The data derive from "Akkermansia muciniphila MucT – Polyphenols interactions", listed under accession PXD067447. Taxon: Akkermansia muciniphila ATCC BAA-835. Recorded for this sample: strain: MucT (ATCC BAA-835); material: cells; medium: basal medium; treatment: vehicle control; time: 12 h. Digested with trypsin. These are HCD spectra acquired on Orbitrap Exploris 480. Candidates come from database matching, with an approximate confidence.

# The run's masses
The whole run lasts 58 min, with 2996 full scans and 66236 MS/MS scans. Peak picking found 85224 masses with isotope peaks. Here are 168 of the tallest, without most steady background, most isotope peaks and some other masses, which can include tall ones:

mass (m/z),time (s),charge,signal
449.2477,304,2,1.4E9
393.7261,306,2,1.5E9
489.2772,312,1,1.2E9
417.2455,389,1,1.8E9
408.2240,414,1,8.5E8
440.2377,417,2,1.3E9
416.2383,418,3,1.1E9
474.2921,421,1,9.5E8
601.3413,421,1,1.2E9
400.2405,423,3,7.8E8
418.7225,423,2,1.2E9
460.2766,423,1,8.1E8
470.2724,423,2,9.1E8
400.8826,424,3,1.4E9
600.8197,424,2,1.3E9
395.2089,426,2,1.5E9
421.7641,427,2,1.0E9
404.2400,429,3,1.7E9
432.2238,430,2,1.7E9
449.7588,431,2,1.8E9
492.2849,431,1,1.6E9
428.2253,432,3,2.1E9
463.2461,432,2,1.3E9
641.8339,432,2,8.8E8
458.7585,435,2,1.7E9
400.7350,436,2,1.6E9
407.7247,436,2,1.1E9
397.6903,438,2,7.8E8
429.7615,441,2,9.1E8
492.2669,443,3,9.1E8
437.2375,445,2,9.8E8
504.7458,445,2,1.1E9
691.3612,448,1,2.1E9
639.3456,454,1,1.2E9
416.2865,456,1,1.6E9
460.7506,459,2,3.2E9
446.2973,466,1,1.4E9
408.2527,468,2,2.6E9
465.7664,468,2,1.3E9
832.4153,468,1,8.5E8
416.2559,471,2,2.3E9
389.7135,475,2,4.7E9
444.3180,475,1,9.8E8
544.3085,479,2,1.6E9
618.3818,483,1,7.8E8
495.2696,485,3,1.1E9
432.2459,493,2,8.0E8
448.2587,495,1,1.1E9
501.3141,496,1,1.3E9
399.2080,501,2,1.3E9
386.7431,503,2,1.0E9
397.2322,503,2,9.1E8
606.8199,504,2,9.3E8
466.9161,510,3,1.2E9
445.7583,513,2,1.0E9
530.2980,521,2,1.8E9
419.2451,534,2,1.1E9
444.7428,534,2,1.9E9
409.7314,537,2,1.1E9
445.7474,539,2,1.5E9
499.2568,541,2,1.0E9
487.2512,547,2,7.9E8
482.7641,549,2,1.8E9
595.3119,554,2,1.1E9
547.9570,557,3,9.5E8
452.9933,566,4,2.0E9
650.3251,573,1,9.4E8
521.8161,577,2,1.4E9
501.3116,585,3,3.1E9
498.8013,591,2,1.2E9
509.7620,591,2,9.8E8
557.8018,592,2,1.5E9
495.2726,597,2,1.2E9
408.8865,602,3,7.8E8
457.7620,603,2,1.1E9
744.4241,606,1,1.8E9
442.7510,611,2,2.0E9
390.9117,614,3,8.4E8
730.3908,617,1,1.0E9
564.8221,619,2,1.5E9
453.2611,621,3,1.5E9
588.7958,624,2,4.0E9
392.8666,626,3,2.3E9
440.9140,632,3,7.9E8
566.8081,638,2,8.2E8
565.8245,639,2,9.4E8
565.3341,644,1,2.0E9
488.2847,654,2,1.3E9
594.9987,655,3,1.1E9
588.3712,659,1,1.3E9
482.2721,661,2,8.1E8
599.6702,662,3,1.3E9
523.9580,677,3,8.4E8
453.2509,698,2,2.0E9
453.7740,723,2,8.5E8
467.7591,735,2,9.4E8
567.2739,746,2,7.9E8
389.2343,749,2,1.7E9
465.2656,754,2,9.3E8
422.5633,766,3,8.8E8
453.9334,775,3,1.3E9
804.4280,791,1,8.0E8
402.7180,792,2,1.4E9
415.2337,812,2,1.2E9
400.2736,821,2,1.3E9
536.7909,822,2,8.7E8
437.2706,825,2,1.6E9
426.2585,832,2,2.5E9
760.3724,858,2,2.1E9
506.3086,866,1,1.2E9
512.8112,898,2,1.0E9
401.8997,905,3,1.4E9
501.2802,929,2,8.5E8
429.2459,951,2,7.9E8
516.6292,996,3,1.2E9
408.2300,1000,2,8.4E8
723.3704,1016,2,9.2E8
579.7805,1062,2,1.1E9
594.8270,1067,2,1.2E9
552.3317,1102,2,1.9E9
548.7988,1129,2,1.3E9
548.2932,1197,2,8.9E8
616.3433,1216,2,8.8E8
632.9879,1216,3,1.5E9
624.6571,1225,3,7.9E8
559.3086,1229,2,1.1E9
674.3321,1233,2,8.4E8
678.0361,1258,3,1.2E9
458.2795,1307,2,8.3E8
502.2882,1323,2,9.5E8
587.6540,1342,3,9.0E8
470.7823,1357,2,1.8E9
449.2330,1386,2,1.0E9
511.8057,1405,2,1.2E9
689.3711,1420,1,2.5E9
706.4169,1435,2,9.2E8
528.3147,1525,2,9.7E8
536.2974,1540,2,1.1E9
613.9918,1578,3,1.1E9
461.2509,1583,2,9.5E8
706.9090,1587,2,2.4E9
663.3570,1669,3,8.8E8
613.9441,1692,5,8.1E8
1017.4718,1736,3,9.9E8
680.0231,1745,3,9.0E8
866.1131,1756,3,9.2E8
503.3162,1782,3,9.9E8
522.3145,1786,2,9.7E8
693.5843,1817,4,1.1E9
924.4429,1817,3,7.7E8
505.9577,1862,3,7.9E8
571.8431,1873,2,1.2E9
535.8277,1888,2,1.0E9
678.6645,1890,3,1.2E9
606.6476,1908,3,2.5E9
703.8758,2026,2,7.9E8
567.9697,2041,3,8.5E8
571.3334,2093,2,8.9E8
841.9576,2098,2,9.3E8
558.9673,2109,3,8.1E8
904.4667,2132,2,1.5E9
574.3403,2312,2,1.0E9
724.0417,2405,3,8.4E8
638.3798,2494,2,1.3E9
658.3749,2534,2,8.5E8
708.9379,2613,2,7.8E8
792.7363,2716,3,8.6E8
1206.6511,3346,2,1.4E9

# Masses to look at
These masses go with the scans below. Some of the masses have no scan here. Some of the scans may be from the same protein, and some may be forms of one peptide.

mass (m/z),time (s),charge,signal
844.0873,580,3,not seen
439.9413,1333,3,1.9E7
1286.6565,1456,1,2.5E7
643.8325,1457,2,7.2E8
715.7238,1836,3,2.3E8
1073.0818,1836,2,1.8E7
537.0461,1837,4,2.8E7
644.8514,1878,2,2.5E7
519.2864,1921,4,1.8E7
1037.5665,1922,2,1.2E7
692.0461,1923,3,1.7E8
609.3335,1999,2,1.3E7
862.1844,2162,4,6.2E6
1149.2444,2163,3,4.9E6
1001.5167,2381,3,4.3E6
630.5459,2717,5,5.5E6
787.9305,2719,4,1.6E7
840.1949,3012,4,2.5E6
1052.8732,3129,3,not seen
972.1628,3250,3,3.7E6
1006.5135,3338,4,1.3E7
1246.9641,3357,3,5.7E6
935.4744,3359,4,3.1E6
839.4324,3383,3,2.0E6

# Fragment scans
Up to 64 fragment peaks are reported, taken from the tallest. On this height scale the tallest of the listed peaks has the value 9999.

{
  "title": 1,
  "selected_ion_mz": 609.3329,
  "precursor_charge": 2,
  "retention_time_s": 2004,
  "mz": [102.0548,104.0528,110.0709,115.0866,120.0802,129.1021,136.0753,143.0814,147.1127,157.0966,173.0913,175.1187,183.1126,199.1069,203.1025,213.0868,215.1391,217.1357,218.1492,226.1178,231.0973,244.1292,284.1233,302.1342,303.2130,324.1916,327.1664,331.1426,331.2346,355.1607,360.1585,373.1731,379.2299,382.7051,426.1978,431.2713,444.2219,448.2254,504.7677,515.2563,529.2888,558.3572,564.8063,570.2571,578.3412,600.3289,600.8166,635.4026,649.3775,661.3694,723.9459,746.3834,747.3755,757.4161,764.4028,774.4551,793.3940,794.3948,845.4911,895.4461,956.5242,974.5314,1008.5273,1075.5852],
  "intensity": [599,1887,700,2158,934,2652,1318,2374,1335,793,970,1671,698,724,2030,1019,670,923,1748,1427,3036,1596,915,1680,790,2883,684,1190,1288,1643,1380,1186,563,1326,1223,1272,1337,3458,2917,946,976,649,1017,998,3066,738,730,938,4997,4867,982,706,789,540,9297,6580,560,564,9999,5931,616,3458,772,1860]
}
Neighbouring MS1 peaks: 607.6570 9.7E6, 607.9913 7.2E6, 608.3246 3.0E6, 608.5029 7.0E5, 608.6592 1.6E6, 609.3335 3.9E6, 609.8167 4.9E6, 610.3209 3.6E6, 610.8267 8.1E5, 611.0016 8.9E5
Peptide: AATEALCNLLAK, probability 99%
Matched peaks: 102.0548 is imm. E | 115.0866 is a2 | 129.1021 is y1-18 | 143.0814 is b2 | 147.1127 is y1 | 173.0913 is AT internal | 203.1025 is TE-28 internal | 213.0868 is TE-18 internal | 218.1492 is y2 | 226.1178 is b3-18 | 231.0973 is TE internal | 244.1292 is b3 | 284.1233 is ATE-18 internal | 302.1342 is ATE internal | 331.1426 is LCN internal | 331.2346 is y3 | 355.1607 is b4-18 | 373.1731 is b4 | 426.1978 is b5-18 | 529.2888 is y10-18^2 | 558.3572 is y5 | 564.8063 is y11-18^2 | 600.3289 is precursor-18^2 | 600.8166 is precursor-17^2 | 661.3694 is y6 | 774.4551 is y7 | 845.4911 is y8 | 956.5242 is y9-18 | 974.5314 is y9 | 1075.5852 is y10

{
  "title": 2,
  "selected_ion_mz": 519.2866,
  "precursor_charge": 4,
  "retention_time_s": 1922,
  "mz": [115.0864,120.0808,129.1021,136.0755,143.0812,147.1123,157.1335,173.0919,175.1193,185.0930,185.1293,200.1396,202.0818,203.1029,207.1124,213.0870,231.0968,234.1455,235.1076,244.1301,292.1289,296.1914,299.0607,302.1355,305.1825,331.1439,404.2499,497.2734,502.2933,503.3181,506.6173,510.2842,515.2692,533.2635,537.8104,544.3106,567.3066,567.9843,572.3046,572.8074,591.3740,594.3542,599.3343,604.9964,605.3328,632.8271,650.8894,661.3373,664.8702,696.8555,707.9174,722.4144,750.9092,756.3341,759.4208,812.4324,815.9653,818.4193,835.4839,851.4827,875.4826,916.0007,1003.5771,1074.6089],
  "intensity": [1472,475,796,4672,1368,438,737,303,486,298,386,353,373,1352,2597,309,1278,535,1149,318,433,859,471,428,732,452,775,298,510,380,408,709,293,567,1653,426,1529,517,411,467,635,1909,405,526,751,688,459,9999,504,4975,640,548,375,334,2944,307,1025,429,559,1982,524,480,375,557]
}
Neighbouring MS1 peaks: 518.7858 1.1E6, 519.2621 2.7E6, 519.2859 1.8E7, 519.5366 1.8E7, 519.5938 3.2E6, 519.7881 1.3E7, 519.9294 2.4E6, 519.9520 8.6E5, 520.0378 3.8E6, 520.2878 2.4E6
Compared with scan 1, the neutral mass is about 856.47 Da heavier. Recurring here: that scan's b2, b3 and y1. Moved by the same mass: that scan's y2 to 1074.6089 (y10 here).
Peptide: AATEALCNLLAKEDKVVASK, probability 99%
Matched peaks: 115.0864 is a2 | 129.1021 is y1-18 | 143.0812 is b2 | 147.1123 is y1 | 234.1455 is y2 | 244.1301 is b3 | 302.1355 is ATE internal | 305.1825 is y3 | 331.1439 is LCN internal | 404.2499 is y4 | 502.2933 is y9^2 | 503.3181 is y5 | 506.6173 is y14^3 | 537.8104 is y10^2 | 544.3106 is y15^3 | 567.9843 is y16^3 | 594.3542 is y11^2 | 650.8894 is y12^2 | 707.9174 is y13^2 | 750.9092 is y14-17^2 | 756.3341 is b8-18 | 759.4208 is y14^2 | 815.9653 is y15^2 | 851.4827 is y16^2 | 875.4826 is y8 | 916.0007 is y17^2 | 1003.5771 is y9 | 1074.6089 is y10

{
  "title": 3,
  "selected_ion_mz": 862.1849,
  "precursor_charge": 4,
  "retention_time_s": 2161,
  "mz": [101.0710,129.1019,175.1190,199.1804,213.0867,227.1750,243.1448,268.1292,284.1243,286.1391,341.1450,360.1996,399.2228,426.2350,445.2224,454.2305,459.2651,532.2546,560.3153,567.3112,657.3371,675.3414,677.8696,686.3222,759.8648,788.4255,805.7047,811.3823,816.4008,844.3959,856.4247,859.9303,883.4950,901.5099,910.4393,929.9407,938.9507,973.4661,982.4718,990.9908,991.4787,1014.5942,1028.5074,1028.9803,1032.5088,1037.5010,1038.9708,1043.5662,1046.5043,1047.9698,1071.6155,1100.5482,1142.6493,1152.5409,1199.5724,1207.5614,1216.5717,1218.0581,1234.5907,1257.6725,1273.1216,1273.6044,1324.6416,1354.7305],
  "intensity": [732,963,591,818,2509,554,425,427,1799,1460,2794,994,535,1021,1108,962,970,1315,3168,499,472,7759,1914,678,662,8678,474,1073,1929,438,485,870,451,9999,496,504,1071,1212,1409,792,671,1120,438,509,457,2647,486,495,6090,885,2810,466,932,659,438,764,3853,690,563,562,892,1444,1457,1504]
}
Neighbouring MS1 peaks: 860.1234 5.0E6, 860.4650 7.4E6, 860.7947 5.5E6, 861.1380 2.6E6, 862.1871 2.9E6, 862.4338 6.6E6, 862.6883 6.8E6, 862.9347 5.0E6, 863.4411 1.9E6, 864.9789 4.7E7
Peptide: MANKSPNGASYIHFISTGSQPDAGILLDTVNAR, probability 99%
Matched peaks: 101.0710 is imm. Q | 175.1190 is y1 | 199.1804 is IL-28 internal | 213.0867 is PD internal | 227.1750 is IL internal | 243.1448 is NK internal | 284.1243 is PDA internal | 341.1450 is QPD internal | 360.1996 is y3 | 445.2224 is b4 | 454.2305 is PDAGI internal | 459.2651 is y4 | 532.2546 is b5 | 560.3153 is y5 | 567.3112 is PDAGIL internal | 657.3371 is y6-18 | 675.3414 is y6 | 677.8696 is y13^2 | 686.3222 is b13^2 | 759.8648 is b14^2 | 788.4255 is y7 | 811.3823 is b24^3 | 816.4008 is b15^2 | 859.9303 is b16^2 | 883.4950 is y8-18 | 901.5099 is y8 | 910.4393 is b17^2 | 929.9407 is b18-18^2 | 938.9507 is b18^2 | 973.4661 is b19-18^2 | 982.4718 is b19^2 | 1014.5942 is y9 | 1037.5010 is b20-18^2 | 1046.5043 is b20^2 | 1071.6155 is y10 | 1142.6493 is y11 | 1152.5409 is b22^2 | 1207.5614 is b24-18^2 | 1216.5717 is b24^2 | 1234.5907 is b12 | 1257.6725 is y12 | 1273.1216 is b25^2 | 1354.7305 is y13

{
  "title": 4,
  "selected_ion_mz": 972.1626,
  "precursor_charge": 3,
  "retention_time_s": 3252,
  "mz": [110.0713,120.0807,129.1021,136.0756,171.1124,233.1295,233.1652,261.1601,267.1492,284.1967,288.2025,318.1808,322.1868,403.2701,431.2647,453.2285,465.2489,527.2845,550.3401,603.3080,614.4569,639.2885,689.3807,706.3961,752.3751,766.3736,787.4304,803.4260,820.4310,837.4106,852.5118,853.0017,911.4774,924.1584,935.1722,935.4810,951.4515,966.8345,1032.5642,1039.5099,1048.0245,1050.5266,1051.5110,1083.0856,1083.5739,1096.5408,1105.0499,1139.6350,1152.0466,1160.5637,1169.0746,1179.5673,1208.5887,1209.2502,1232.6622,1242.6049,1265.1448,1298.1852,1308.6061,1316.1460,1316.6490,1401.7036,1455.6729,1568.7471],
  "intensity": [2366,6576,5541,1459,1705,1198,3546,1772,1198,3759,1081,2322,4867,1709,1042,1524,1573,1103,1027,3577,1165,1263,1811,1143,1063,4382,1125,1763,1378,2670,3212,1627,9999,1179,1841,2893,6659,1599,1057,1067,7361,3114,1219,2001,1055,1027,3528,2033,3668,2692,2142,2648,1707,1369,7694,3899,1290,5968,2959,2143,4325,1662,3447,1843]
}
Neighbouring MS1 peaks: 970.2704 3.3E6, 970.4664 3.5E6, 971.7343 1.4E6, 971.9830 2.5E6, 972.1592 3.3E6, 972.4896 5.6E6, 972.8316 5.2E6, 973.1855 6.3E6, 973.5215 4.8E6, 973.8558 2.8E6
Peptide: IGLFFQNPEATKLFEEVNAYGEELR, probability 99%
Matched peaks: 120.0807 is imm. F | 136.0756 is imm. Y | 171.1124 is b2 | 233.1652 is LF-28 internal | 261.1601 is LF internal | 284.1967 is b3 | 288.2025 is y2 | 318.1808 is GLF internal | 403.2701 is a4 | 431.2647 is b4 | 465.2489 is GLFF internal | 527.2845 is PEATK internal | 603.3080 is y5 | 706.3961 is b6 | 766.3736 is y6 | 820.4310 is b7 | 837.4106 is y7 | 951.4515 is y8 | 1039.5099 is y18-17^2 | 1048.0245 is y18^2 | 1050.5266 is y9 | 1096.5408 is y19-17^2 | 1105.0499 is y19^2 | 1160.5637 is y20-17^2 | 1169.0746 is y20^2 | 1179.5673 is y10 | 1242.6049 is y21^2 | 1308.6061 is y11 | 1316.1460 is y22^2 | 1316.6490 is y22^2+i | 1455.6729 is y12 | 1568.7471 is y13
Another precursor seems to contribute: IAHMGELTMNDMRSITSSIVDILKLK (3+), giving 322.1868 is b3 | 453.2285 is b4 | 614.4569 is y5 | 639.2885 is b6 | 752.3751 is b7

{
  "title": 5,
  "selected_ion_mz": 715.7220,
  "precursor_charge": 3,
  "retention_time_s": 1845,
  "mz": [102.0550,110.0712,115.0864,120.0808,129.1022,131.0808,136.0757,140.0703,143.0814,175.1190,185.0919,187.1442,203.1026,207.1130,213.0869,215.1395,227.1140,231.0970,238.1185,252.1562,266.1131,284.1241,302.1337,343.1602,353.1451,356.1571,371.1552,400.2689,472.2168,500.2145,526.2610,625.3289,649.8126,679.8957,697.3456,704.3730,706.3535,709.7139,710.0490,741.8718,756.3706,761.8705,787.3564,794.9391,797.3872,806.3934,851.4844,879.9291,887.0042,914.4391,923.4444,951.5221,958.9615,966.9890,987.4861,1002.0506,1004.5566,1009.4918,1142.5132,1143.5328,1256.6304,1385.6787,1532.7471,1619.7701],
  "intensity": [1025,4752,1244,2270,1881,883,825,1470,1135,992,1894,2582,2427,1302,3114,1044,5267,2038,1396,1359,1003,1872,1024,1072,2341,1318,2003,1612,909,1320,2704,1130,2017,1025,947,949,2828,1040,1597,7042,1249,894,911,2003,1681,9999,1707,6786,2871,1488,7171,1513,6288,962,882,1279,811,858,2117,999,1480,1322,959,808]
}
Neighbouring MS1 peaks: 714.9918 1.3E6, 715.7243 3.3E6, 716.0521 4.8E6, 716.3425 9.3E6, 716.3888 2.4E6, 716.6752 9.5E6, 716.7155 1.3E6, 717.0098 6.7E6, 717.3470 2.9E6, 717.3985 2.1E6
Peptide: no reliable match

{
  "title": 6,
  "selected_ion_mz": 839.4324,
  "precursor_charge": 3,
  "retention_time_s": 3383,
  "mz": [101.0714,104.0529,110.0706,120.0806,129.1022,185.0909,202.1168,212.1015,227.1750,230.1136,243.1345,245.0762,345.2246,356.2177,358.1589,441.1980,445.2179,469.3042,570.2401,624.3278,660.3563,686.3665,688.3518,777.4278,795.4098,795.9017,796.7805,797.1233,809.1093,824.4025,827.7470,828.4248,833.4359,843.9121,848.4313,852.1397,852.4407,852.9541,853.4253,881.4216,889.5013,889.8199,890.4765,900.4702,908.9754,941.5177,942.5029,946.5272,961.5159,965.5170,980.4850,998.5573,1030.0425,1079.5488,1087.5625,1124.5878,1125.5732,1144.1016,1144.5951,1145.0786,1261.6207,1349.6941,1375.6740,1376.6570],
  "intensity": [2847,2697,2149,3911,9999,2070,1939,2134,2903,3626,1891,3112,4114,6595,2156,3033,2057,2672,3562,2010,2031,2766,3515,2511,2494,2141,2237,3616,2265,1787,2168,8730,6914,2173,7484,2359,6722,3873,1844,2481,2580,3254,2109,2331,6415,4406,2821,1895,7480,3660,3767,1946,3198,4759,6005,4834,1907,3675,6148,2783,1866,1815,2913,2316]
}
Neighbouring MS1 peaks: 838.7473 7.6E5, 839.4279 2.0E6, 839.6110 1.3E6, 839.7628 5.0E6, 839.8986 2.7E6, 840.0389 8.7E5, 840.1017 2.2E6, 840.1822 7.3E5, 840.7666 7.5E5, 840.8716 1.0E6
Peptide: QTIDELLNTINHYLGMSIDLGR, probability 99%
Matched peaks: 101.0714 is a1 | 104.0529 is imm. M | 110.0706 is imm. H | 202.1168 is a2 | 212.1015 is b2-18 | 227.1750 is LL internal | 230.1136 is b2 | 243.1345 is EL internal | 245.0762 is DE internal | 345.2246 is y3 | 356.2177 is ELL internal | 358.1589 is IDE internal | 441.1980 is b4-17 | 570.2401 is b5-17 | 660.3563 is y6 | 688.3518 is y12^2 | 795.4098 is y14^2 | 833.4359 is precursor-18^3 | 843.9121 is y15-17^2 | 848.4313 is y8 | 852.4407 is y15^2 | 900.4702 is y16-17^2 | 908.9754 is y16^2 | 961.5159 is y9 | 965.5170 is y17^2 | 1030.0425 is y18^2 | 1087.5625 is y19^2 | 1124.5878 is y10 | 1144.1016 is y20^2 | 1144.5951 is y20^2+i | 1261.6207 is y11 | 1375.6740 is y12

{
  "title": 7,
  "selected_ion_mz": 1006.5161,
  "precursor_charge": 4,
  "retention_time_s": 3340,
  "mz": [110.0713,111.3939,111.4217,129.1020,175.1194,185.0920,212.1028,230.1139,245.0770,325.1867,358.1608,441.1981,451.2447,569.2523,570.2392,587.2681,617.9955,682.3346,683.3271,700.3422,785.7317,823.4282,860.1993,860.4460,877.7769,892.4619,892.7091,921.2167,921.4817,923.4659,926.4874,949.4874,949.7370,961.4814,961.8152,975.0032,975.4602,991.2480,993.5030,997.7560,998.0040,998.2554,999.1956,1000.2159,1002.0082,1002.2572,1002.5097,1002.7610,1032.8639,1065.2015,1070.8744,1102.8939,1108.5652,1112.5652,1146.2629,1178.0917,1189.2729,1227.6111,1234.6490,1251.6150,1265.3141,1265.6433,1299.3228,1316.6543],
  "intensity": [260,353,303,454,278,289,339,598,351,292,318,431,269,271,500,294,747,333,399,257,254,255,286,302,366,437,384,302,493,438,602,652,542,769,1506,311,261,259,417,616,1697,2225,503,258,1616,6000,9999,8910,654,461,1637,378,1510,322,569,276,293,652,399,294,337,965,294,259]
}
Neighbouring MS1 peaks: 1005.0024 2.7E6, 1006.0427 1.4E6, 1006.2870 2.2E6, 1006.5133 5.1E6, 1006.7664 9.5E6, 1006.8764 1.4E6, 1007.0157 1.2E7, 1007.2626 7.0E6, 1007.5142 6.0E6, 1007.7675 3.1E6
Peptide: QTIDELLNTINHYLGMSIDLGRAPTPEEIEEARQR, probability 90%
Matched peaks: 110.0713 is imm. H | 175.1194 is y1 | 212.1028 is b2-18 | 230.1139 is b2 | 325.1867 is b3-18 | 358.1608 is IDE internal | 441.1981 is b4-17 | 451.2447 is y7^2 | 569.2523 is b5-18 | 570.2392 is b5-17 | 587.2681 is b5 | 617.9955 is y16^3 | 682.3346 is b6-18 | 683.3271 is b6-17 | 785.7317 is y21^3 | 823.4282 is y22^3 | 877.7769 is y23^3 | 923.4659 is y24^3 | 926.4874 is y16^2 | 961.4814 is y25^3 | 961.8152 is y25^3+i | 975.0032 is y17-18^2 | 1002.0082 is precursor-18^4 | 1002.2572 is precursor-17^4 | 1002.5097 is precursor-17^4+i | 1002.7610 is precursor-17^4+2i | 1032.8639 is y27^3 | 1070.8744 is y28^3 | 1108.5652 is y29^3 | 1146.2629 is y30^3 | 1178.0917 is y21^2 | 1189.2729 is y31^3 | 1227.6111 is y32^3 | 1265.3141 is y33^3 | 1265.6433 is y33^3+i

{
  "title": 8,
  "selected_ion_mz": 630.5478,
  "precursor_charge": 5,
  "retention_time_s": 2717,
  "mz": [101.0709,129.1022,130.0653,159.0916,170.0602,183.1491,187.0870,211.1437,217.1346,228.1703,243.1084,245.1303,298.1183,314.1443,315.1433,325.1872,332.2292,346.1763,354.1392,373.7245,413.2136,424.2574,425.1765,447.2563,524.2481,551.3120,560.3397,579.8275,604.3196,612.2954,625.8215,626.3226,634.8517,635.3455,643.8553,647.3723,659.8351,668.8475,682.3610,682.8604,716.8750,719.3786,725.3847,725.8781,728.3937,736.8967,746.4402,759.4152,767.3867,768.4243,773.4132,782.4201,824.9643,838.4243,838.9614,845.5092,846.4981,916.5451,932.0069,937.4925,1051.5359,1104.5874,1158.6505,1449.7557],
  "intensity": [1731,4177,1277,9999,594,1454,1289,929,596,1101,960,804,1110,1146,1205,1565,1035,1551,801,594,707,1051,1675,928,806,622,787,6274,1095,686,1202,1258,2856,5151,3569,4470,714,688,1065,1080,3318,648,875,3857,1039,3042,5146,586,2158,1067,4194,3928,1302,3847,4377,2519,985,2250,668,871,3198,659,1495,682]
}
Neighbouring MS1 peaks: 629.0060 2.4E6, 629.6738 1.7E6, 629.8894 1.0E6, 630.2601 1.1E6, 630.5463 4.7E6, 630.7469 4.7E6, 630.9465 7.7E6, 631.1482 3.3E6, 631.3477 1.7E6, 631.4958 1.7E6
Peptide: KVPFTPGAWHEISLLWQGGQAVVSLDGKK, probability 99%
Matched peaks: 101.0709 is imm. Q | 129.1022 is y1-18 | 159.0916 is imm. W | 211.1437 is b2-17 | 217.1346 is PF-28 internal | 228.1703 is b2 | 243.1084 is QGG internal | 245.1303 is PF internal | 314.1443 is GGQA internal | 315.1433 is WQ internal | 332.2292 is y3 | 346.1763 is PFT internal | 373.7245 is y7^2 | 447.2563 is y4 | 551.3120 is y11^2 | 560.3397 is y5 | 579.8275 is y12^2 | 625.8215 is b11^2 | 626.3226 is b11^2+i | 634.8517 is y13-18^2 | 635.3455 is y13-17^2 | 643.8553 is y13^2 | 647.3723 is y6 | 682.3610 is b12^2 | 682.8604 is b12^2+i | 716.8750 is b13-18^2 | 725.8781 is b13^2 | 736.8967 is y14^2 | 746.4402 is y7 | 773.4132 is b14-18^2 | 782.4201 is b14^2 | 838.9614 is b15^2 | 845.5092 is y8 | 916.5451 is y9 | 932.0069 is b16^2 | 1158.6505 is y12

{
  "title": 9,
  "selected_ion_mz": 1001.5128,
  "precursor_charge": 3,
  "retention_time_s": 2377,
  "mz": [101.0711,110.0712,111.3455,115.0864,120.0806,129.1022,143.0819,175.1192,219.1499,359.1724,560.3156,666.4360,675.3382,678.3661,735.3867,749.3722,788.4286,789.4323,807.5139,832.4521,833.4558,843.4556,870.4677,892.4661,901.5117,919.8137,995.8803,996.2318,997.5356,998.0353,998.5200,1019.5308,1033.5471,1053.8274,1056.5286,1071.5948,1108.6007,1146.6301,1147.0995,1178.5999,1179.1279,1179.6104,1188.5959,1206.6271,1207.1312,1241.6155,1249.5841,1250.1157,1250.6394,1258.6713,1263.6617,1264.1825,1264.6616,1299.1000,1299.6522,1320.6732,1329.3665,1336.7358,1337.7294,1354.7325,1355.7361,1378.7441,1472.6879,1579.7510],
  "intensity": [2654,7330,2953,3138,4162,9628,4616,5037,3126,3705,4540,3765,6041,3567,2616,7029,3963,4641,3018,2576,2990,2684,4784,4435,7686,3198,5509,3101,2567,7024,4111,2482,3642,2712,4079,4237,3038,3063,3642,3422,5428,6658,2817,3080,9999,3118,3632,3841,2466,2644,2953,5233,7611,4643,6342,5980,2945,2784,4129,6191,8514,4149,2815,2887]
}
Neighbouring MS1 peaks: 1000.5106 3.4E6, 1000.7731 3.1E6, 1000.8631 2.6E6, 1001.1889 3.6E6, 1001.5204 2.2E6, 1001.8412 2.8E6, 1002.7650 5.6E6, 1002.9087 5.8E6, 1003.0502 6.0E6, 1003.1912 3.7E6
Peptide: SPNGASYIHFISTGSQPDAGILLDTVNAR picked at isotope +1, probability 80% or SPN[+0.9840]GASYIHFISTGSQPDAGILLDTVNAR, probability 10%
The extra dalton could be deamidation or an isotope peak.
Matched peaks, taking the likeliest candidate: 101.0711 is imm. Q | 110.0712 is imm. H | 120.0806 is imm. F | 175.1192 is y1 | 560.3156 is y5 | 675.3382 is y6 | 788.4286 is y7 | 789.4323 is y7+i | 901.5117 is y8 | 1354.7325 is y13 | 1355.7361 is y13+i

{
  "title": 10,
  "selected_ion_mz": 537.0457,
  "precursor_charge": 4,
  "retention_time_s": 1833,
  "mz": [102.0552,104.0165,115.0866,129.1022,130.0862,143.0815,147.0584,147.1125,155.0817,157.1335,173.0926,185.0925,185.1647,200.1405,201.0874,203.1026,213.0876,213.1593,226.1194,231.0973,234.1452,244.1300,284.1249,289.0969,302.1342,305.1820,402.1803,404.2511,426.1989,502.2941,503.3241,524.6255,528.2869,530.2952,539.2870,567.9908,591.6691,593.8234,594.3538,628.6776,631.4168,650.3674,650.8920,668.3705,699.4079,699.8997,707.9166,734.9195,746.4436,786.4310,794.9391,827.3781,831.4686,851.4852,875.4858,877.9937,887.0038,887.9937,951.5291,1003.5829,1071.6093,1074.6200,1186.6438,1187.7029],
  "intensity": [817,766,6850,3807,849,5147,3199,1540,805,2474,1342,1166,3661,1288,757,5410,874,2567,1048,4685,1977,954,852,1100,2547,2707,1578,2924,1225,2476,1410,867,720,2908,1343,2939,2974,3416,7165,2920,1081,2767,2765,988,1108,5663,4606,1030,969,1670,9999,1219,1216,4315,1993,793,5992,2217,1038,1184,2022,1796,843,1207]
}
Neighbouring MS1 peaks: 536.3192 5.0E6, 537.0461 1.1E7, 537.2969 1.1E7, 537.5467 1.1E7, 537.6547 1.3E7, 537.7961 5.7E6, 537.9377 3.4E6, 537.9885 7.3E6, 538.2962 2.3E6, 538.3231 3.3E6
Relative to scan 2, the neutral mass is about 71.04 Da heavier. The peaks in common include that scan's y5, y8, y9, y9^2, y10, y11^2, y12^2 and y13^2. Moved by the same mass, divided by the ion's charge: that scan's y14^2 to 794.9391, y14^3 to 530.2952, y15^2 to 851.4852, y15^3 to 567.9908, y16^2 to 887.0038.
Peptide: AATEALC[+71.0371]NLLAKEDKVVASK, probability 90%
Matched peaks: 102.0552 is imm. E | 115.0866 is a2 | 129.1022 is y1-18 | 130.0862 is y1-17 | 143.0815 is b2 | 147.1125 is y1 | 155.0817 is AT-18 internal | 173.0926 is AT internal | 200.1405 is AK internal | 201.0874 is EA internal | 203.1026 is TE-28 internal | 213.0876 is TE-18 internal | 226.1194 is b3-18 | 231.0973 is TE internal | 234.1452 is y2 | 244.1300 is b3 | 284.1249 is ATE-18 internal | 289.0969 is C[+71.0371]N internal | 302.1342 is ATE internal | 305.1820 is y3 | 402.1803 is LC[+71.0371]N internal | 404.2511 is y4 | 426.1989 is b5-18 | 502.2941 is y9^2 | 503.3241 is y5 | 530.2952 is y14^3 | 539.2870 is b6-18 | 567.9908 is y15^3 | 591.6691 is y16^3 | 594.3538 is y11^2 | 631.4168 is y6 | 650.8920 is y12^2 | 668.3705 is y18^3 | 699.4079 is y13-17^2 | 707.9166 is y13^2 | 746.4436 is y7 | 786.4310 is y14-17^2 | 794.9391 is y14^2 | 827.3781 is b8-18 | 851.4852 is y15^2 | 875.4858 is y8 | 877.9937 is y16-18^2 | 887.0038 is y16^2 | 951.5291 is y17^2 | 1003.5829 is y9 | 1074.6200 is y10 | 1187.7029 is y11

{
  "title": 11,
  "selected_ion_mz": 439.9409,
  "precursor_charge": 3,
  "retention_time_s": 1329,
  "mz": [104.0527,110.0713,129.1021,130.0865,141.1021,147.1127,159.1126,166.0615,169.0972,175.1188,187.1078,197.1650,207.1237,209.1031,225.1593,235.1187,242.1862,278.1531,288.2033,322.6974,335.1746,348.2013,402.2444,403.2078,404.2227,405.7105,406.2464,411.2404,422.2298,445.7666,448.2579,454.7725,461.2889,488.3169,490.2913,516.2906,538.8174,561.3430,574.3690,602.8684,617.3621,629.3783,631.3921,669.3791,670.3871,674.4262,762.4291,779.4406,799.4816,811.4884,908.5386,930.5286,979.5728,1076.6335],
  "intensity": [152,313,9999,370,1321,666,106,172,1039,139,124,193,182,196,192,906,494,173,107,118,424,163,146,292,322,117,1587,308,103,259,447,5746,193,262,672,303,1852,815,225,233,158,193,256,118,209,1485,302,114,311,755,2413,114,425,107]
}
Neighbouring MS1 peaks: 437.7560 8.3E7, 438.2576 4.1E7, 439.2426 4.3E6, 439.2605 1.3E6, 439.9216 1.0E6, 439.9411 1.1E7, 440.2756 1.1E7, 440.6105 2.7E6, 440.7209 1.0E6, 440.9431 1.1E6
Peptide: LKPAPHLLLGMK, probability 99%
Matched peaks: 104.0527 is imm. M | 110.0713 is imm. H | 129.1021 is y1-18 | 130.0865 is y1-17 | 141.1021 is PA-28 internal | 147.1127 is y1 | 169.0972 is PA internal | 207.1237 is PH-28 internal | 225.1593 is b2-17 | 235.1187 is PH internal | 242.1862 is b2 | 278.1531 is y2 | 322.6974 is b6^2 | 335.1746 is y3 | 348.2013 is PHL internal | 402.2444 is y11^3 | 403.2078 is PAPH internal | 406.2464 is y7^2 | 448.2579 is y4 | 454.7725 is y8^2 | 461.2889 is PHLL internal | 490.2913 is y9^2 | 516.2906 is PAPHL internal | 538.8174 is y10^2 | 561.3430 is y5 | 574.3690 is PHLLL internal | 602.8684 is y11^2 | 629.3783 is PAPHLL internal | 631.3921 is PHLLLG internal | 674.4262 is y6 | 811.4884 is y7 | 908.5386 is y8 | 979.5728 is y9 | 1076.6335 is y10

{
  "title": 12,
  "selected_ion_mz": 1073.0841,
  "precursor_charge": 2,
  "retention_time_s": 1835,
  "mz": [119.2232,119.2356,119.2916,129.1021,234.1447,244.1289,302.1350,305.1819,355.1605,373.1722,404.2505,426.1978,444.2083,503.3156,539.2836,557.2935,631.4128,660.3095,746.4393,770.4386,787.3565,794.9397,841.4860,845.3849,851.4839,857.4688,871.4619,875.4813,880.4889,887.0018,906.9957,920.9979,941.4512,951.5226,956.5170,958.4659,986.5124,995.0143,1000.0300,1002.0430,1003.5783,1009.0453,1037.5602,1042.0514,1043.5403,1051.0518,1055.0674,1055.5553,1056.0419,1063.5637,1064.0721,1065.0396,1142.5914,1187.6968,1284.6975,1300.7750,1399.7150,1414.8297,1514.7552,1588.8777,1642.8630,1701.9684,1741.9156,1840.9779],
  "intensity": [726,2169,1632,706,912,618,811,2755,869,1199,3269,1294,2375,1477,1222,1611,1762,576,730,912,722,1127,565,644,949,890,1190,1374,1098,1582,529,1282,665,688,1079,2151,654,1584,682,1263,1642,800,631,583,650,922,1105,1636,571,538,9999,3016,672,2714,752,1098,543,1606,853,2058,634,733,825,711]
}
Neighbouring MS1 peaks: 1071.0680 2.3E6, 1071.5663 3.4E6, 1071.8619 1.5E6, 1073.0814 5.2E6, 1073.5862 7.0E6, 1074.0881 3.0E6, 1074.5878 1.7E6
The same neutral mass as scan 10, at another charge and at about the same time. The peaks in common include scan 10's y7, y8, y9, y11, y14^2, y15^2, y16^2 and y17^2.
Peptide: AATEALC[+71.0371]NLLAKEDKVVASK, probability 75% or something unlisted, probability 25%
Matched peaks: 129.1021 is y1-18 | 234.1447 is y2 | 244.1289 is b3 | 302.1350 is ATE internal | 305.1819 is y3 | 355.1605 is b4-18 | 373.1722 is b4 | 404.2505 is y4 | 426.1978 is b5-18 | 444.2083 is b5 | 503.3156 is y5 | 539.2836 is b6-18 | 557.2935 is b6 | 631.4128 is y6 | 746.4393 is y7 | 794.9397 is y14^2 | 845.3849 is b8 | 851.4839 is y15^2 | 857.4688 is y8-18 | 871.4619 is b16^2 | 875.4813 is y8 | 887.0018 is y16^2 | 920.9979 is b17^2 | 941.4512 is b9-17 | 951.5226 is y17^2 | 956.5170 is b18^2 | 958.4659 is b9 | 1000.0300 is b19^2 | 1002.0430 is y18^2 | 1003.5783 is y9 | 1037.5602 is y19^2 | 1064.0721 is precursor-18^2 | 1142.5914 is b11 | 1187.6968 is y11 | 1300.7750 is y12 | 1399.7150 is b13 | 1414.8297 is y13 | 1514.7552 is b14 | 1588.8777 is y14 | 1642.8630 is b15 | 1701.9684 is y15 | 1741.9156 is b16 | 1840.9779 is b17

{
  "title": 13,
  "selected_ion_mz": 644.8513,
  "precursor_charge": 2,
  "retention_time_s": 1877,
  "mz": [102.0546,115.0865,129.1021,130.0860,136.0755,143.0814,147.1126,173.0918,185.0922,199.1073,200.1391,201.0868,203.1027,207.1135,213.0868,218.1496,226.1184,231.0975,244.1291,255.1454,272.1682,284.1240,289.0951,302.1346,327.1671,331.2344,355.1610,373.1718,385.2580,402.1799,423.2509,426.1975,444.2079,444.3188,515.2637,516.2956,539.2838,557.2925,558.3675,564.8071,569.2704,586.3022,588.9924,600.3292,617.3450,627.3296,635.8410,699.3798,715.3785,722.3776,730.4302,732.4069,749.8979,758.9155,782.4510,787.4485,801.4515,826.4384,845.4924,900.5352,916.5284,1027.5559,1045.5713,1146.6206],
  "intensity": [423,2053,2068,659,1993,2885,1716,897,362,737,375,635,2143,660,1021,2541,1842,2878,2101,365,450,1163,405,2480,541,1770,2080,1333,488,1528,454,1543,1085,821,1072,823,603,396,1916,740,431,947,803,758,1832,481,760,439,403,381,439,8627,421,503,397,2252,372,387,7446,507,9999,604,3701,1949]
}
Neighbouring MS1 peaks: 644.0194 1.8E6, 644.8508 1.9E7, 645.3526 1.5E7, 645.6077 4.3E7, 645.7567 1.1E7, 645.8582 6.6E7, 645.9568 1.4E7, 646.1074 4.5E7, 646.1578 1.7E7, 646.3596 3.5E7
Compared with scan 1, the neutral mass is about 71.04 Da heavier. Recurring here: that scan's b2, b3, b4, y1, y2 and y3. Shifted by that mass: that scan's y6 to 732.4069, y7 to 845.4924, y8 to 916.5284, y9 to 1045.5713, y10 to 1146.6206.
Peptide: AATEALC[+71.0371]NLLAK, probability 75% or something unlisted, probability 25%
Matched peaks: 102.0546 is imm. E | 115.0865 is a2 | 129.1021 is y1-18 | 130.0860 is y1-17 | 143.0814 is b2 | 147.1126 is y1 | 173.0918 is AT internal | 200.1391 is y2-18 | 201.0868 is EA internal | 203.1027 is TE-28 internal | 213.0868 is TE-18 internal | 218.1496 is y2 | 226.1184 is b3-18 | 231.0975 is TE internal | 244.1291 is b3 | 284.1240 is ATE-18 internal | 289.0951 is C[+71.0371]N internal | 302.1346 is ATE internal | 331.2344 is y3 | 355.1610 is b4-18 | 373.1718 is b4 | 402.1799 is LC[+71.0371]N internal | 423.2509 is y7^2 | 426.1975 is b5-18 | 444.2079 is b5 | 444.3188 is y4 | 515.2637 is LC[+71.0371]NL internal | 539.2838 is b6-18 | 557.2925 is b6 | 564.8071 is y10-18^2 | 600.3292 is y11-18^2 | 635.8410 is precursor-18^2 | 715.3785 is y6-17 | 732.4069 is y6 | 845.4924 is y7 | 916.5284 is y8 | 1027.5559 is y9-18 | 1045.5713 is y9 | 1146.6206 is y10

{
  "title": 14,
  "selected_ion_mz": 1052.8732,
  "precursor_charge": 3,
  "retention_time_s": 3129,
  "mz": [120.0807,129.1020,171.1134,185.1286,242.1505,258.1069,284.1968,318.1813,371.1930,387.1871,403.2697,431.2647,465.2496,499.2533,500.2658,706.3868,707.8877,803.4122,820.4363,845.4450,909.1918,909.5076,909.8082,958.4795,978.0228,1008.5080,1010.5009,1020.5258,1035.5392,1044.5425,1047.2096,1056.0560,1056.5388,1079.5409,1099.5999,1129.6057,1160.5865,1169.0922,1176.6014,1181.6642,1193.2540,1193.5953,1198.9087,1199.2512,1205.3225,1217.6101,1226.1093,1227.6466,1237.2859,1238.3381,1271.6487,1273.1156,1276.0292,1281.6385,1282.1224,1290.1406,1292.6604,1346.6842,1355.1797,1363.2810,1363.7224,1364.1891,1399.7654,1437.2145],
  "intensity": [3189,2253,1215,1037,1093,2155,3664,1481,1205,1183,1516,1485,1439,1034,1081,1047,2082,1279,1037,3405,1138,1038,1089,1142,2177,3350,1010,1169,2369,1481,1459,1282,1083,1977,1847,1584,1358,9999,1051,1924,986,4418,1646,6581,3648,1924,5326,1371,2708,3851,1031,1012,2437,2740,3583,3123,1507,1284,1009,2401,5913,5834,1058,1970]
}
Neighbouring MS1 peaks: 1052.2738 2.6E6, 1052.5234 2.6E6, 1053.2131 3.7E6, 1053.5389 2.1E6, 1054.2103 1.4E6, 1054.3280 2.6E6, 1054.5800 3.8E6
Relative to scan 4, this peptide measures about 242.13 Da heavier. Shared peaks include that scan's b2, b3, b4, b6 and b7. Moved by the same mass: that scan's y5 to 845.4450 (y7 here), y6 to 1008.5080 (y8 here), y7 to 1079.5409 (y9 here), y8 to 1193.5953 (y10 here), y9 to 1292.6604 (y11 here).
Peptide: IGLFFQNPEATKLFEEVNAYGEELRNK, probability 99%
Matched peaks: 120.0807 is imm. F | 129.1020 is y1-18 | 171.1134 is b2 | 284.1968 is b3 | 318.1813 is GLF internal | 403.2697 is a4 | 431.2647 is b4 | 465.2496 is GLFF internal | 706.3868 is b6 | 803.4122 is b7-17 | 820.4363 is b7 | 845.4450 is y7 | 958.4795 is y24^3 | 1008.5080 is y8 | 1020.5258 is y17^2 | 1047.2096 is precursor-17^3 | 1056.0560 is y18^2 | 1079.5409 is y9 | 1160.5865 is y20-17^2 | 1169.0922 is y20^2 | 1176.6014 is b21-17^2 | 1193.5953 is y10 | 1217.6101 is y21-17^2 | 1226.1093 is y21^2 | 1281.6385 is y22-17^2 | 1290.1406 is y22^2 | 1292.6604 is y11 | 1355.1797 is y23-17^2 | 1437.2145 is y24^2

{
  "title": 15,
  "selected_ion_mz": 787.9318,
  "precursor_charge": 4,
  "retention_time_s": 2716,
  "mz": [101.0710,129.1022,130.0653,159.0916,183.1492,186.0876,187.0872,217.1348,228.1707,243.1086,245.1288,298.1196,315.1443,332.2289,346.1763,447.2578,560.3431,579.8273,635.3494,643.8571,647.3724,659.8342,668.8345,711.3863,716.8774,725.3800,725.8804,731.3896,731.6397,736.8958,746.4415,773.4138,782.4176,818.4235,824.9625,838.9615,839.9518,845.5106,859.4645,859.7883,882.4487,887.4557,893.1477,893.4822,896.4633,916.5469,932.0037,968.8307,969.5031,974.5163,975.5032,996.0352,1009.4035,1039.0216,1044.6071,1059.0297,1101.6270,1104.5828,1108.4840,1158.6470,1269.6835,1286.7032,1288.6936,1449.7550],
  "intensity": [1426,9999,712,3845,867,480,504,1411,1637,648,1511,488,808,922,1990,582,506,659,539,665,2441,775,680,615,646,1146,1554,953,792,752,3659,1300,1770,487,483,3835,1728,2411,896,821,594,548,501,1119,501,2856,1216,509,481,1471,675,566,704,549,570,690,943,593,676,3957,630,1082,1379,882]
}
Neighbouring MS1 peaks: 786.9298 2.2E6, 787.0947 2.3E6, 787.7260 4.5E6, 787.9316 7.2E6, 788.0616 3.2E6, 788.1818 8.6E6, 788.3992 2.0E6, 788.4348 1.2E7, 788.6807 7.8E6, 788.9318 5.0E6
Same neutral mass as scan 8, at another charge and at about the same time. Shared peaks include scan 8's y6, y7, y8, y9, y12, y12^2, y13^2 and y14^2.
Peptide: KVPFTPGAWHEISLLWQGGQAVVSLDGKK, probability 99%
Matched peaks: 101.0710 is imm. Q | 129.1022 is y1-18 | 159.0916 is imm. W | 186.0876 is QG internal | 217.1348 is PF-28 internal | 228.1707 is b2 | 243.1086 is QGG internal | 245.1288 is PF internal | 315.1443 is WQ internal | 332.2289 is y3 | 346.1763 is PFT internal | 447.2578 is y4 | 560.3431 is y5 | 579.8273 is y12^2 | 635.3494 is y13-17^2 | 643.8571 is y13^2 | 647.3724 is y6 | 716.8774 is b13-18^2 | 725.8804 is b13^2 | 736.8958 is y14^2 | 746.4415 is y7 | 773.4138 is b14-18^2 | 782.4176 is b14^2 | 838.9615 is b15^2 | 845.5106 is y8 | 859.4645 is y24^3 | 893.1477 is y25^3 | 893.4822 is y25^3+i | 916.5469 is y9 | 932.0037 is b16^2 | 974.5163 is y27^3 | 996.0352 is b17^2 | 1044.6071 is y10 | 1101.6270 is y11 | 1158.6470 is y12 | 1269.6835 is y13-17 | 1286.7032 is y13 | 1288.6936 is y24^2

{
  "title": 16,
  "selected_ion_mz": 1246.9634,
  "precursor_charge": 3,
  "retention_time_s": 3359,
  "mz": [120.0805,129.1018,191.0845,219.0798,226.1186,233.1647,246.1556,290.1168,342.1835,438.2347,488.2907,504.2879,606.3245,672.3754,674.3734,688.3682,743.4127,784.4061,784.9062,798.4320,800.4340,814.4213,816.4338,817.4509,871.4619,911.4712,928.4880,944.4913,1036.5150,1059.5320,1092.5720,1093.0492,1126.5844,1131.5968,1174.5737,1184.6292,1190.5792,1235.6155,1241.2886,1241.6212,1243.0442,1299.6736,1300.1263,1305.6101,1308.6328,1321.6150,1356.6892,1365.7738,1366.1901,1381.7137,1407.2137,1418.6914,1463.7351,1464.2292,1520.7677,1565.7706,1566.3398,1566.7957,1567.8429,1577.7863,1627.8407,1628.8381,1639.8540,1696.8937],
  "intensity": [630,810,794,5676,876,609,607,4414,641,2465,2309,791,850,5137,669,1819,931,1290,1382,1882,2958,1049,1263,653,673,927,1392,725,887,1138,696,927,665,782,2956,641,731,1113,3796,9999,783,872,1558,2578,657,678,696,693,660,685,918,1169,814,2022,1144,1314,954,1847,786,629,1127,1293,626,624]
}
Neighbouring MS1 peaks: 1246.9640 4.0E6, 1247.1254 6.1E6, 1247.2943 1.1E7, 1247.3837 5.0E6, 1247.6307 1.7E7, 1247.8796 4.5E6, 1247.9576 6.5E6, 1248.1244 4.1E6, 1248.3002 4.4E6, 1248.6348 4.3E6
Peptide: QTIDELLNTINHYLGMSIDLGRAPTPEEIEEAR, probability 60% or something unlisted, probability 40%
Matched peaks: 246.1556 is y2 | 784.4061 is y14^2 | 784.9062 is y14^2+i | 1092.5720 is y20^2 | 1241.2886 is precursor-17^3 | 1241.6212 is y11 | 1463.7351 is y26^2 | 1464.2292 is y26^2+i | 1567.8429 is y14

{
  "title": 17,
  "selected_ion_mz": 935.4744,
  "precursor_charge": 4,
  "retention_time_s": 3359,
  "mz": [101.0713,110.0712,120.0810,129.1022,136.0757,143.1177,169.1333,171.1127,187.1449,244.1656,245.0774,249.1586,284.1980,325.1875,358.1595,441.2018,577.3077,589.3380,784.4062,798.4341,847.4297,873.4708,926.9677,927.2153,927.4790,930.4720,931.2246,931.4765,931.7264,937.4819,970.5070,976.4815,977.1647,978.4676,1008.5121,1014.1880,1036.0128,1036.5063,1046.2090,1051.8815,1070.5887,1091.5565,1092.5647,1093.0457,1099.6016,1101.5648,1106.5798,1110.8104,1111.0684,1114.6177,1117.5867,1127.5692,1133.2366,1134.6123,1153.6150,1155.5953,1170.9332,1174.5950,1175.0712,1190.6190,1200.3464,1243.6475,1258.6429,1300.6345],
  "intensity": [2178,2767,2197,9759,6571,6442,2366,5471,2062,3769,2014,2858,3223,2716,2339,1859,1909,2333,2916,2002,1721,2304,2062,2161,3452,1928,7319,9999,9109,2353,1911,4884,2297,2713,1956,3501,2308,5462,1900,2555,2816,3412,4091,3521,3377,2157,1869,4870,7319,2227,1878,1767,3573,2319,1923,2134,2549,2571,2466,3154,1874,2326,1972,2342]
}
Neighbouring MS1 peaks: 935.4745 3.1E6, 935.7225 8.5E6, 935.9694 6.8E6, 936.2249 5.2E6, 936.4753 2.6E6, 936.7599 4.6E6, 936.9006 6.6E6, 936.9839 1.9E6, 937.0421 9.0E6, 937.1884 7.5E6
Peptide: QTIDELLNTINHYLGMSIDLGRAPTPEEIEEAR, probability 60% or something unlisted, probability 40%
Matched peaks: 101.0713 is a1 | 110.0712 is imm. H | 136.0757 is imm. Y | 325.1875 is b3-18 | 441.2018 is b4-17 | 784.4062 is y14^2 | 927.4790 is b8 | 931.2246 is precursor-17^4 | 931.4765 is precursor-17^4+i | 931.7264 is precursor-17^4+2i | 1036.0128 is y19^2 | 1036.5063 is y19^2+i | 1092.5647 is y20^2

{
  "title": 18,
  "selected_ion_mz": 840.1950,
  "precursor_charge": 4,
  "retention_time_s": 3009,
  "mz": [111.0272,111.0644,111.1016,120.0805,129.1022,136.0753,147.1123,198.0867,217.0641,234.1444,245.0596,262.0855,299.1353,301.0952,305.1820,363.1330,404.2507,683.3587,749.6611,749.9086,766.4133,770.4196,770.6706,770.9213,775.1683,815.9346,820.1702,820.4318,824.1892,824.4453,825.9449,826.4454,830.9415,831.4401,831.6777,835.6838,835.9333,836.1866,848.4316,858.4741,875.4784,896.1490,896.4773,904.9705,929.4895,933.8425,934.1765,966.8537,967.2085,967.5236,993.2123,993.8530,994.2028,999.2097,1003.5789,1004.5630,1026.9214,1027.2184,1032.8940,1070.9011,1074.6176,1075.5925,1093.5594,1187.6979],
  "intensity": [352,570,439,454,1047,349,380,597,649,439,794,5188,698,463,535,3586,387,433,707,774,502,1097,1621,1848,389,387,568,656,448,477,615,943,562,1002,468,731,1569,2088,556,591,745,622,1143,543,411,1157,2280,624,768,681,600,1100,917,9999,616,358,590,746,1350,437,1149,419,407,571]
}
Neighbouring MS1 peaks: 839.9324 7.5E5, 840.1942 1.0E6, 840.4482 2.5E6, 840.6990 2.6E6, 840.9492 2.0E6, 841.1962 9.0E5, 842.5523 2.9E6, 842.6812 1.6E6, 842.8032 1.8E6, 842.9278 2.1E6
Against scan 2, the neutral mass is about 1283.63 Da heavier. Recurring here: scan 2's y1, y2, y3, y4, y8, y9 and y10.
Peptide: M[+15.9949]NTPVLNDNLRAATEALCNLLAKEDKVVASK, probability 90%
Matched peaks: 129.1022 is y1-18 | 147.1123 is y1 | 198.0867 is b2-64 | 234.1444 is y2 | 245.0596 is b2-17 | 262.0855 is b2 | 299.1353 is b3-64 | 305.1820 is y3 | 363.1330 is b3 | 404.2507 is y4 | 749.6611 is y28^4 | 749.9086 is y28^4+i | 824.1892 is precursor-64^4 | 824.4453 is precursor-64^4+i | 835.6838 is precursor-18^4 | 835.9333 is precursor-17^4 | 836.1866 is precursor-17^4+i | 875.4784 is y8 | 896.1490 is y25^3 | 896.4773 is y25^3+i | 933.8425 is y26^3 | 934.1765 is y26^3+i | 966.8537 is y27^3 | 999.2097 is y28^3 | 1003.5789 is y9 | 1032.8940 is y29^3 | 1070.9011 is y30^3 | 1074.6176 is y10 | 1187.6979 is y11

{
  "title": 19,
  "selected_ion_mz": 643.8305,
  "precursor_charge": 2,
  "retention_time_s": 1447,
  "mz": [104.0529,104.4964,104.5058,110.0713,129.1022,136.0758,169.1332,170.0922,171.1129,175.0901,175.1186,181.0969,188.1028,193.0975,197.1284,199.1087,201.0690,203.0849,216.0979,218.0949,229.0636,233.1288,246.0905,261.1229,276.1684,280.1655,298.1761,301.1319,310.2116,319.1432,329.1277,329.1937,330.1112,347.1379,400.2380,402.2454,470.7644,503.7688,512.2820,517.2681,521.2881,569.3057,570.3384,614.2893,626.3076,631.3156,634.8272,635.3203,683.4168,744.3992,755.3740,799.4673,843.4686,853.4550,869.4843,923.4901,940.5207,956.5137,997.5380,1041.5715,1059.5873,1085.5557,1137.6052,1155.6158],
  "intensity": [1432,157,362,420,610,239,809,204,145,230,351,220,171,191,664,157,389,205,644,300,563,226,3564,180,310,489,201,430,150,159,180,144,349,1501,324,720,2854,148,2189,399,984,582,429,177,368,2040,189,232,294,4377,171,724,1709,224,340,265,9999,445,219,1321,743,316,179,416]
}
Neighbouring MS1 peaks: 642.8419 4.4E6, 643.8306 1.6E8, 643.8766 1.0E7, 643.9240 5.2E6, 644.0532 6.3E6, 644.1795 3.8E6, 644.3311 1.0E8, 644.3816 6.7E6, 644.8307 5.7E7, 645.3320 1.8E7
Peptide: MNTPVLNDNLR, probability 99%
Matched peaks: 104.0529 is imm. M | 169.1332 is PV-28 internal | 171.1129 is TP-28 internal | 175.1186 is y1 | 181.0969 is TP-18 internal | 188.1028 is NT-28 internal | 197.1284 is PV internal | 199.1087 is TP internal | 216.0979 is NT internal | 218.0949 is a2 | 229.0636 is b2-17 | 246.0905 is b2 | 280.1655 is TPV-18 internal | 298.1761 is TPV internal | 310.2116 is PVL internal | 319.1432 is a3 | 329.1277 is b3-18 | 330.1112 is b3-17 | 347.1379 is b3 | 402.2454 is y3 | 470.7644 is y8^2 | 512.2820 is y9-18^2 | 517.2681 is y4 | 521.2881 is y9^2 | 569.3057 is y10-18^2 | 614.2893 is y5-17 | 631.3156 is y5 | 634.8272 is precursor-18^2 | 635.3203 is precursor-17^2 | 744.3992 is y6 | 843.4686 is y7 | 923.4901 is y8-17 | 940.5207 is y8 | 1041.5715 is y9 | 1137.6052 is y10-18 | 1155.6158 is y10
Another precursor seems to contribute: MAESGELGALGPR (2+), giving 203.0849 is b2 | 329.1937 is y3 | 570.3384 is y6 | 683.4168 is y7 | 869.4843 is y9 | 956.5137 is y10 | 1085.5557 is y11

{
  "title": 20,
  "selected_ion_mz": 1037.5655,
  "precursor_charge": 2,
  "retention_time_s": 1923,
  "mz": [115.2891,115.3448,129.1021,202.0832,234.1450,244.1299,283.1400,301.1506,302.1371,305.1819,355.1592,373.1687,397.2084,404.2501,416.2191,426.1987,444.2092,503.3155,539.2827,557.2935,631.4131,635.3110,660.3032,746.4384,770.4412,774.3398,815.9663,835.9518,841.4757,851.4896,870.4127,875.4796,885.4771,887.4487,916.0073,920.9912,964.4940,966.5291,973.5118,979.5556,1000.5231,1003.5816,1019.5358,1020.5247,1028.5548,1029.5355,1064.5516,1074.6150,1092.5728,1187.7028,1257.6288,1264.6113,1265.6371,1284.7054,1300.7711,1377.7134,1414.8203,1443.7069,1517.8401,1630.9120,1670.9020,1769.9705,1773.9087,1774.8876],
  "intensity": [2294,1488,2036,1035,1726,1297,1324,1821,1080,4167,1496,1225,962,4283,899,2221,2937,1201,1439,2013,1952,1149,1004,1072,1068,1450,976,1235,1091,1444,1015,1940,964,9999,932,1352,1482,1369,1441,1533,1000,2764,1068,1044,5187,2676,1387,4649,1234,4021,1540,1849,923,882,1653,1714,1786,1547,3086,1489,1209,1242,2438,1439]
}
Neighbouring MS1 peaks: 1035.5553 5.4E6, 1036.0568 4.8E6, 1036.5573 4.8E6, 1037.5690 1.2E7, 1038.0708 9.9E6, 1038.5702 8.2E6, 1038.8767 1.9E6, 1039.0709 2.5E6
The same neutral mass as scan 2, in a different charge state and at about the same time. Shared peaks include that scan's y4, y5, y8, y9, y10, y15^2, y16^2 and y17^2.
Peptide: AATEALCNLLAKEDKVVASK, probability 99%
Matched peaks: 129.1021 is y1-18 | 234.1450 is y2 | 244.1299 is b3 | 302.1371 is ATE internal | 305.1819 is y3 | 355.1592 is b4-18 | 373.1687 is b4 | 404.2501 is y4 | 426.1987 is b5-18 | 444.2092 is b5 | 503.3155 is y5 | 539.2827 is b6-18 | 557.2935 is b6 | 631.4131 is y6 | 660.3032 is b7 | 746.4384 is y7 | 774.3398 is b8 | 815.9663 is y15^2 | 835.9518 is b16^2 | 851.4896 is y16^2 | 870.4127 is b9-17 | 875.4796 is y8 | 885.4771 is b17^2 | 916.0073 is y17^2 | 920.9912 is b18^2 | 964.4940 is b19^2 | 966.5291 is y18^2 | 1000.5231 is b10 | 1003.5816 is y9 | 1028.5548 is precursor-18^2 | 1074.6150 is y10 | 1187.7028 is y11 | 1300.7711 is y12 | 1414.8203 is y13 | 1443.7069 is b14 | 1517.8401 is y14 | 1630.9120 is y15 | 1670.9020 is b16 | 1769.9705 is b17

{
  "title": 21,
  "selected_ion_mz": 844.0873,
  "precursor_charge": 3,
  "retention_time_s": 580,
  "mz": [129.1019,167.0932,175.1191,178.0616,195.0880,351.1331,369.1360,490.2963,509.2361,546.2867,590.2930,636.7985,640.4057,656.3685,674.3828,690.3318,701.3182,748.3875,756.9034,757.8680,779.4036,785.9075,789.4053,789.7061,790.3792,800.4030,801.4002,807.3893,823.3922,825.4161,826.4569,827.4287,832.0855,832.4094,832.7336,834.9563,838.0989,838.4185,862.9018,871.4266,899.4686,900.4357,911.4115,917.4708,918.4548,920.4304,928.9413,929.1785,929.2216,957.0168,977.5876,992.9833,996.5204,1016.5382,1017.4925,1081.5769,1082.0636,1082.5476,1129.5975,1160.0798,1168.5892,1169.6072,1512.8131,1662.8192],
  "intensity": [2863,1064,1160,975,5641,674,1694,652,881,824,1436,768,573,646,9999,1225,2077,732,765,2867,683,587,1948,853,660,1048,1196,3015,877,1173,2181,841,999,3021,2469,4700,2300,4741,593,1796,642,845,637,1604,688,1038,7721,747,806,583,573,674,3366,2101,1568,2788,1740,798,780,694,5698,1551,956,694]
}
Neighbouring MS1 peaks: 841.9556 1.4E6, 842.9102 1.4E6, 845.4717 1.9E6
Peptide: GHC[+71.0371]SYNRKPSAELVQDPSGGTKK, probability 40% or something unlisted, probability 60%
Matched peaks: 129.1019 is y1-18 | 167.0932 is a2 | 195.0880 is b2 | 369.1360 is b3 | 490.2963 is y5 | 509.2361 is b8^2 | 636.7985 is b11^2 | 656.3685 is y7-18 | 674.3828 is y7 | 701.3182 is b12^2 | 748.3875 is y15-18^2 | 757.8680 is b13^2 | 789.4053 is y8 | 807.3893 is b14^2 | 838.0989 is precursor-18^3 | 838.4185 is precursor-17^3 | 862.9018 is b15-17^2 | 871.4266 is b15^2 | 899.4686 is y9-18 | 900.4357 is y9-17 | 917.4708 is y9 | 920.4304 is b16-17^2 | 928.9413 is b16^2 | 1016.5382 is y10 | 1081.5769 is y20^2 | 1160.0798 is y21-17^2 | 1168.5892 is y21^2

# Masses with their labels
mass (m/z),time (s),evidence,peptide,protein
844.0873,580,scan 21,GHC[+71.0371]SYNRKPSAELVQDPSGGTKK (only a guess),"exo-alpha-sialidase (B2ULI1), if the peptide is right"
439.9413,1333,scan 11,LKPAPHLLLGMK,exo-alpha-sialidase (B2ULI1)
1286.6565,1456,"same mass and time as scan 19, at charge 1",MNTPVLNDNLR,YlbF family regulator (B2ULM1)
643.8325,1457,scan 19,MNTPVLNDNLR,YlbF family regulator (B2ULM1)
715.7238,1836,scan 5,no label,-
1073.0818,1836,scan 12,AATEALC[+71.0371]NLLAKEDKVVASK (uncertain),"YlbF family regulator (B2ULM1), if the peptide is right"
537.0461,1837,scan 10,AATEALC[+71.0371]NLLAKEDKVVASK,YlbF family regulator (B2ULM1)
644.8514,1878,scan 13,AATEALC[+71.0371]NLLAK (uncertain),"YlbF family regulator (B2ULM1), if the peptide is right"
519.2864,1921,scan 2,AATEALCNLLAKEDKVVASK,YlbF family regulator (B2ULM1)
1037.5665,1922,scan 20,AATEALCNLLAKEDKVVASK,YlbF family regulator (B2ULM1)
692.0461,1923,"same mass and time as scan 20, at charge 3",AATEALCNLLAKEDKVVASK,YlbF family regulator (B2ULM1)
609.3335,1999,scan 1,AATEALCNLLAK,YlbF family regulator (B2ULM1)
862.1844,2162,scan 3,MANKSPNGASYIHFISTGSQPDAGILLDTVNAR,exo-alpha-sialidase (B2ULI1)
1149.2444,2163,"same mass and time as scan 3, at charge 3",MANKSPNGASYIHFISTGSQPDAGILLDTVNAR,exo-alpha-sialidase (B2ULI1)
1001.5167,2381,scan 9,SPNGASYIHFISTGSQPDAGILLDTVNAR picked at isotope +1 (uncertain),exo-alpha-sialidase (B2ULI1)
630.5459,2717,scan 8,KVPFTPGAWHEISLLWQGGQAVVSLDGKK,exo-alpha-sialidase (B2ULI1)
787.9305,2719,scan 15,KVPFTPGAWHEISLLWQGGQAVVSLDGKK,exo-alpha-sialidase (B2ULI1)
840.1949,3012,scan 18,M[+15.9949]NTPVLNDNLRAATEALCNLLAKEDKVVASK,YlbF family regulator (B2ULM1)
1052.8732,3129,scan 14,IGLFFQNPEATKLFEEVNAYGEELRNK,YlbF family regulator (B2ULM1)
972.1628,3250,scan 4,IGLFFQNPEATKLFEEVNAYGEELR,YlbF family regulator (B2ULM1)
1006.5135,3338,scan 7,QTIDELLNTINHYLGMSIDLGRAPTPEEIEEARQR,YlbF family regulator (B2ULM1)
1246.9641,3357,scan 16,QTIDELLNTINHYLGMSIDLGRAPTPEEIEEAR (uncertain),"YlbF family regulator (B2ULM1), if the peptide is right"
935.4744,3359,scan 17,QTIDELLNTINHYLGMSIDLGRAPTPEEIEEAR (uncertain),"YlbF family regulator (B2ULM1), if the peptide is right"
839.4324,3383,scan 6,QTIDELLNTINHYLGMSIDLGR,YlbF family regulator (B2ULM1)

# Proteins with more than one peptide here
- Scans 1, 2, 4, 6, 7, 10, 14, 18, 19 and 20: 8 peptides of YlbF family regulator (Amuc_1588, B2ULM1). These scans cover residues 1-31, 34-60 and 96-130 of its 169 residues. Scans 12, 13, 16 and 17 may belong here too.
- Scans 3, 8, 9, 11 and 15: 4 peptides of exo-alpha-sialidase (Amuc_1547, B2ULI1). These scans cover residues 515-555 and 561-593 of its 595 residues. Scan 21 may belong here too.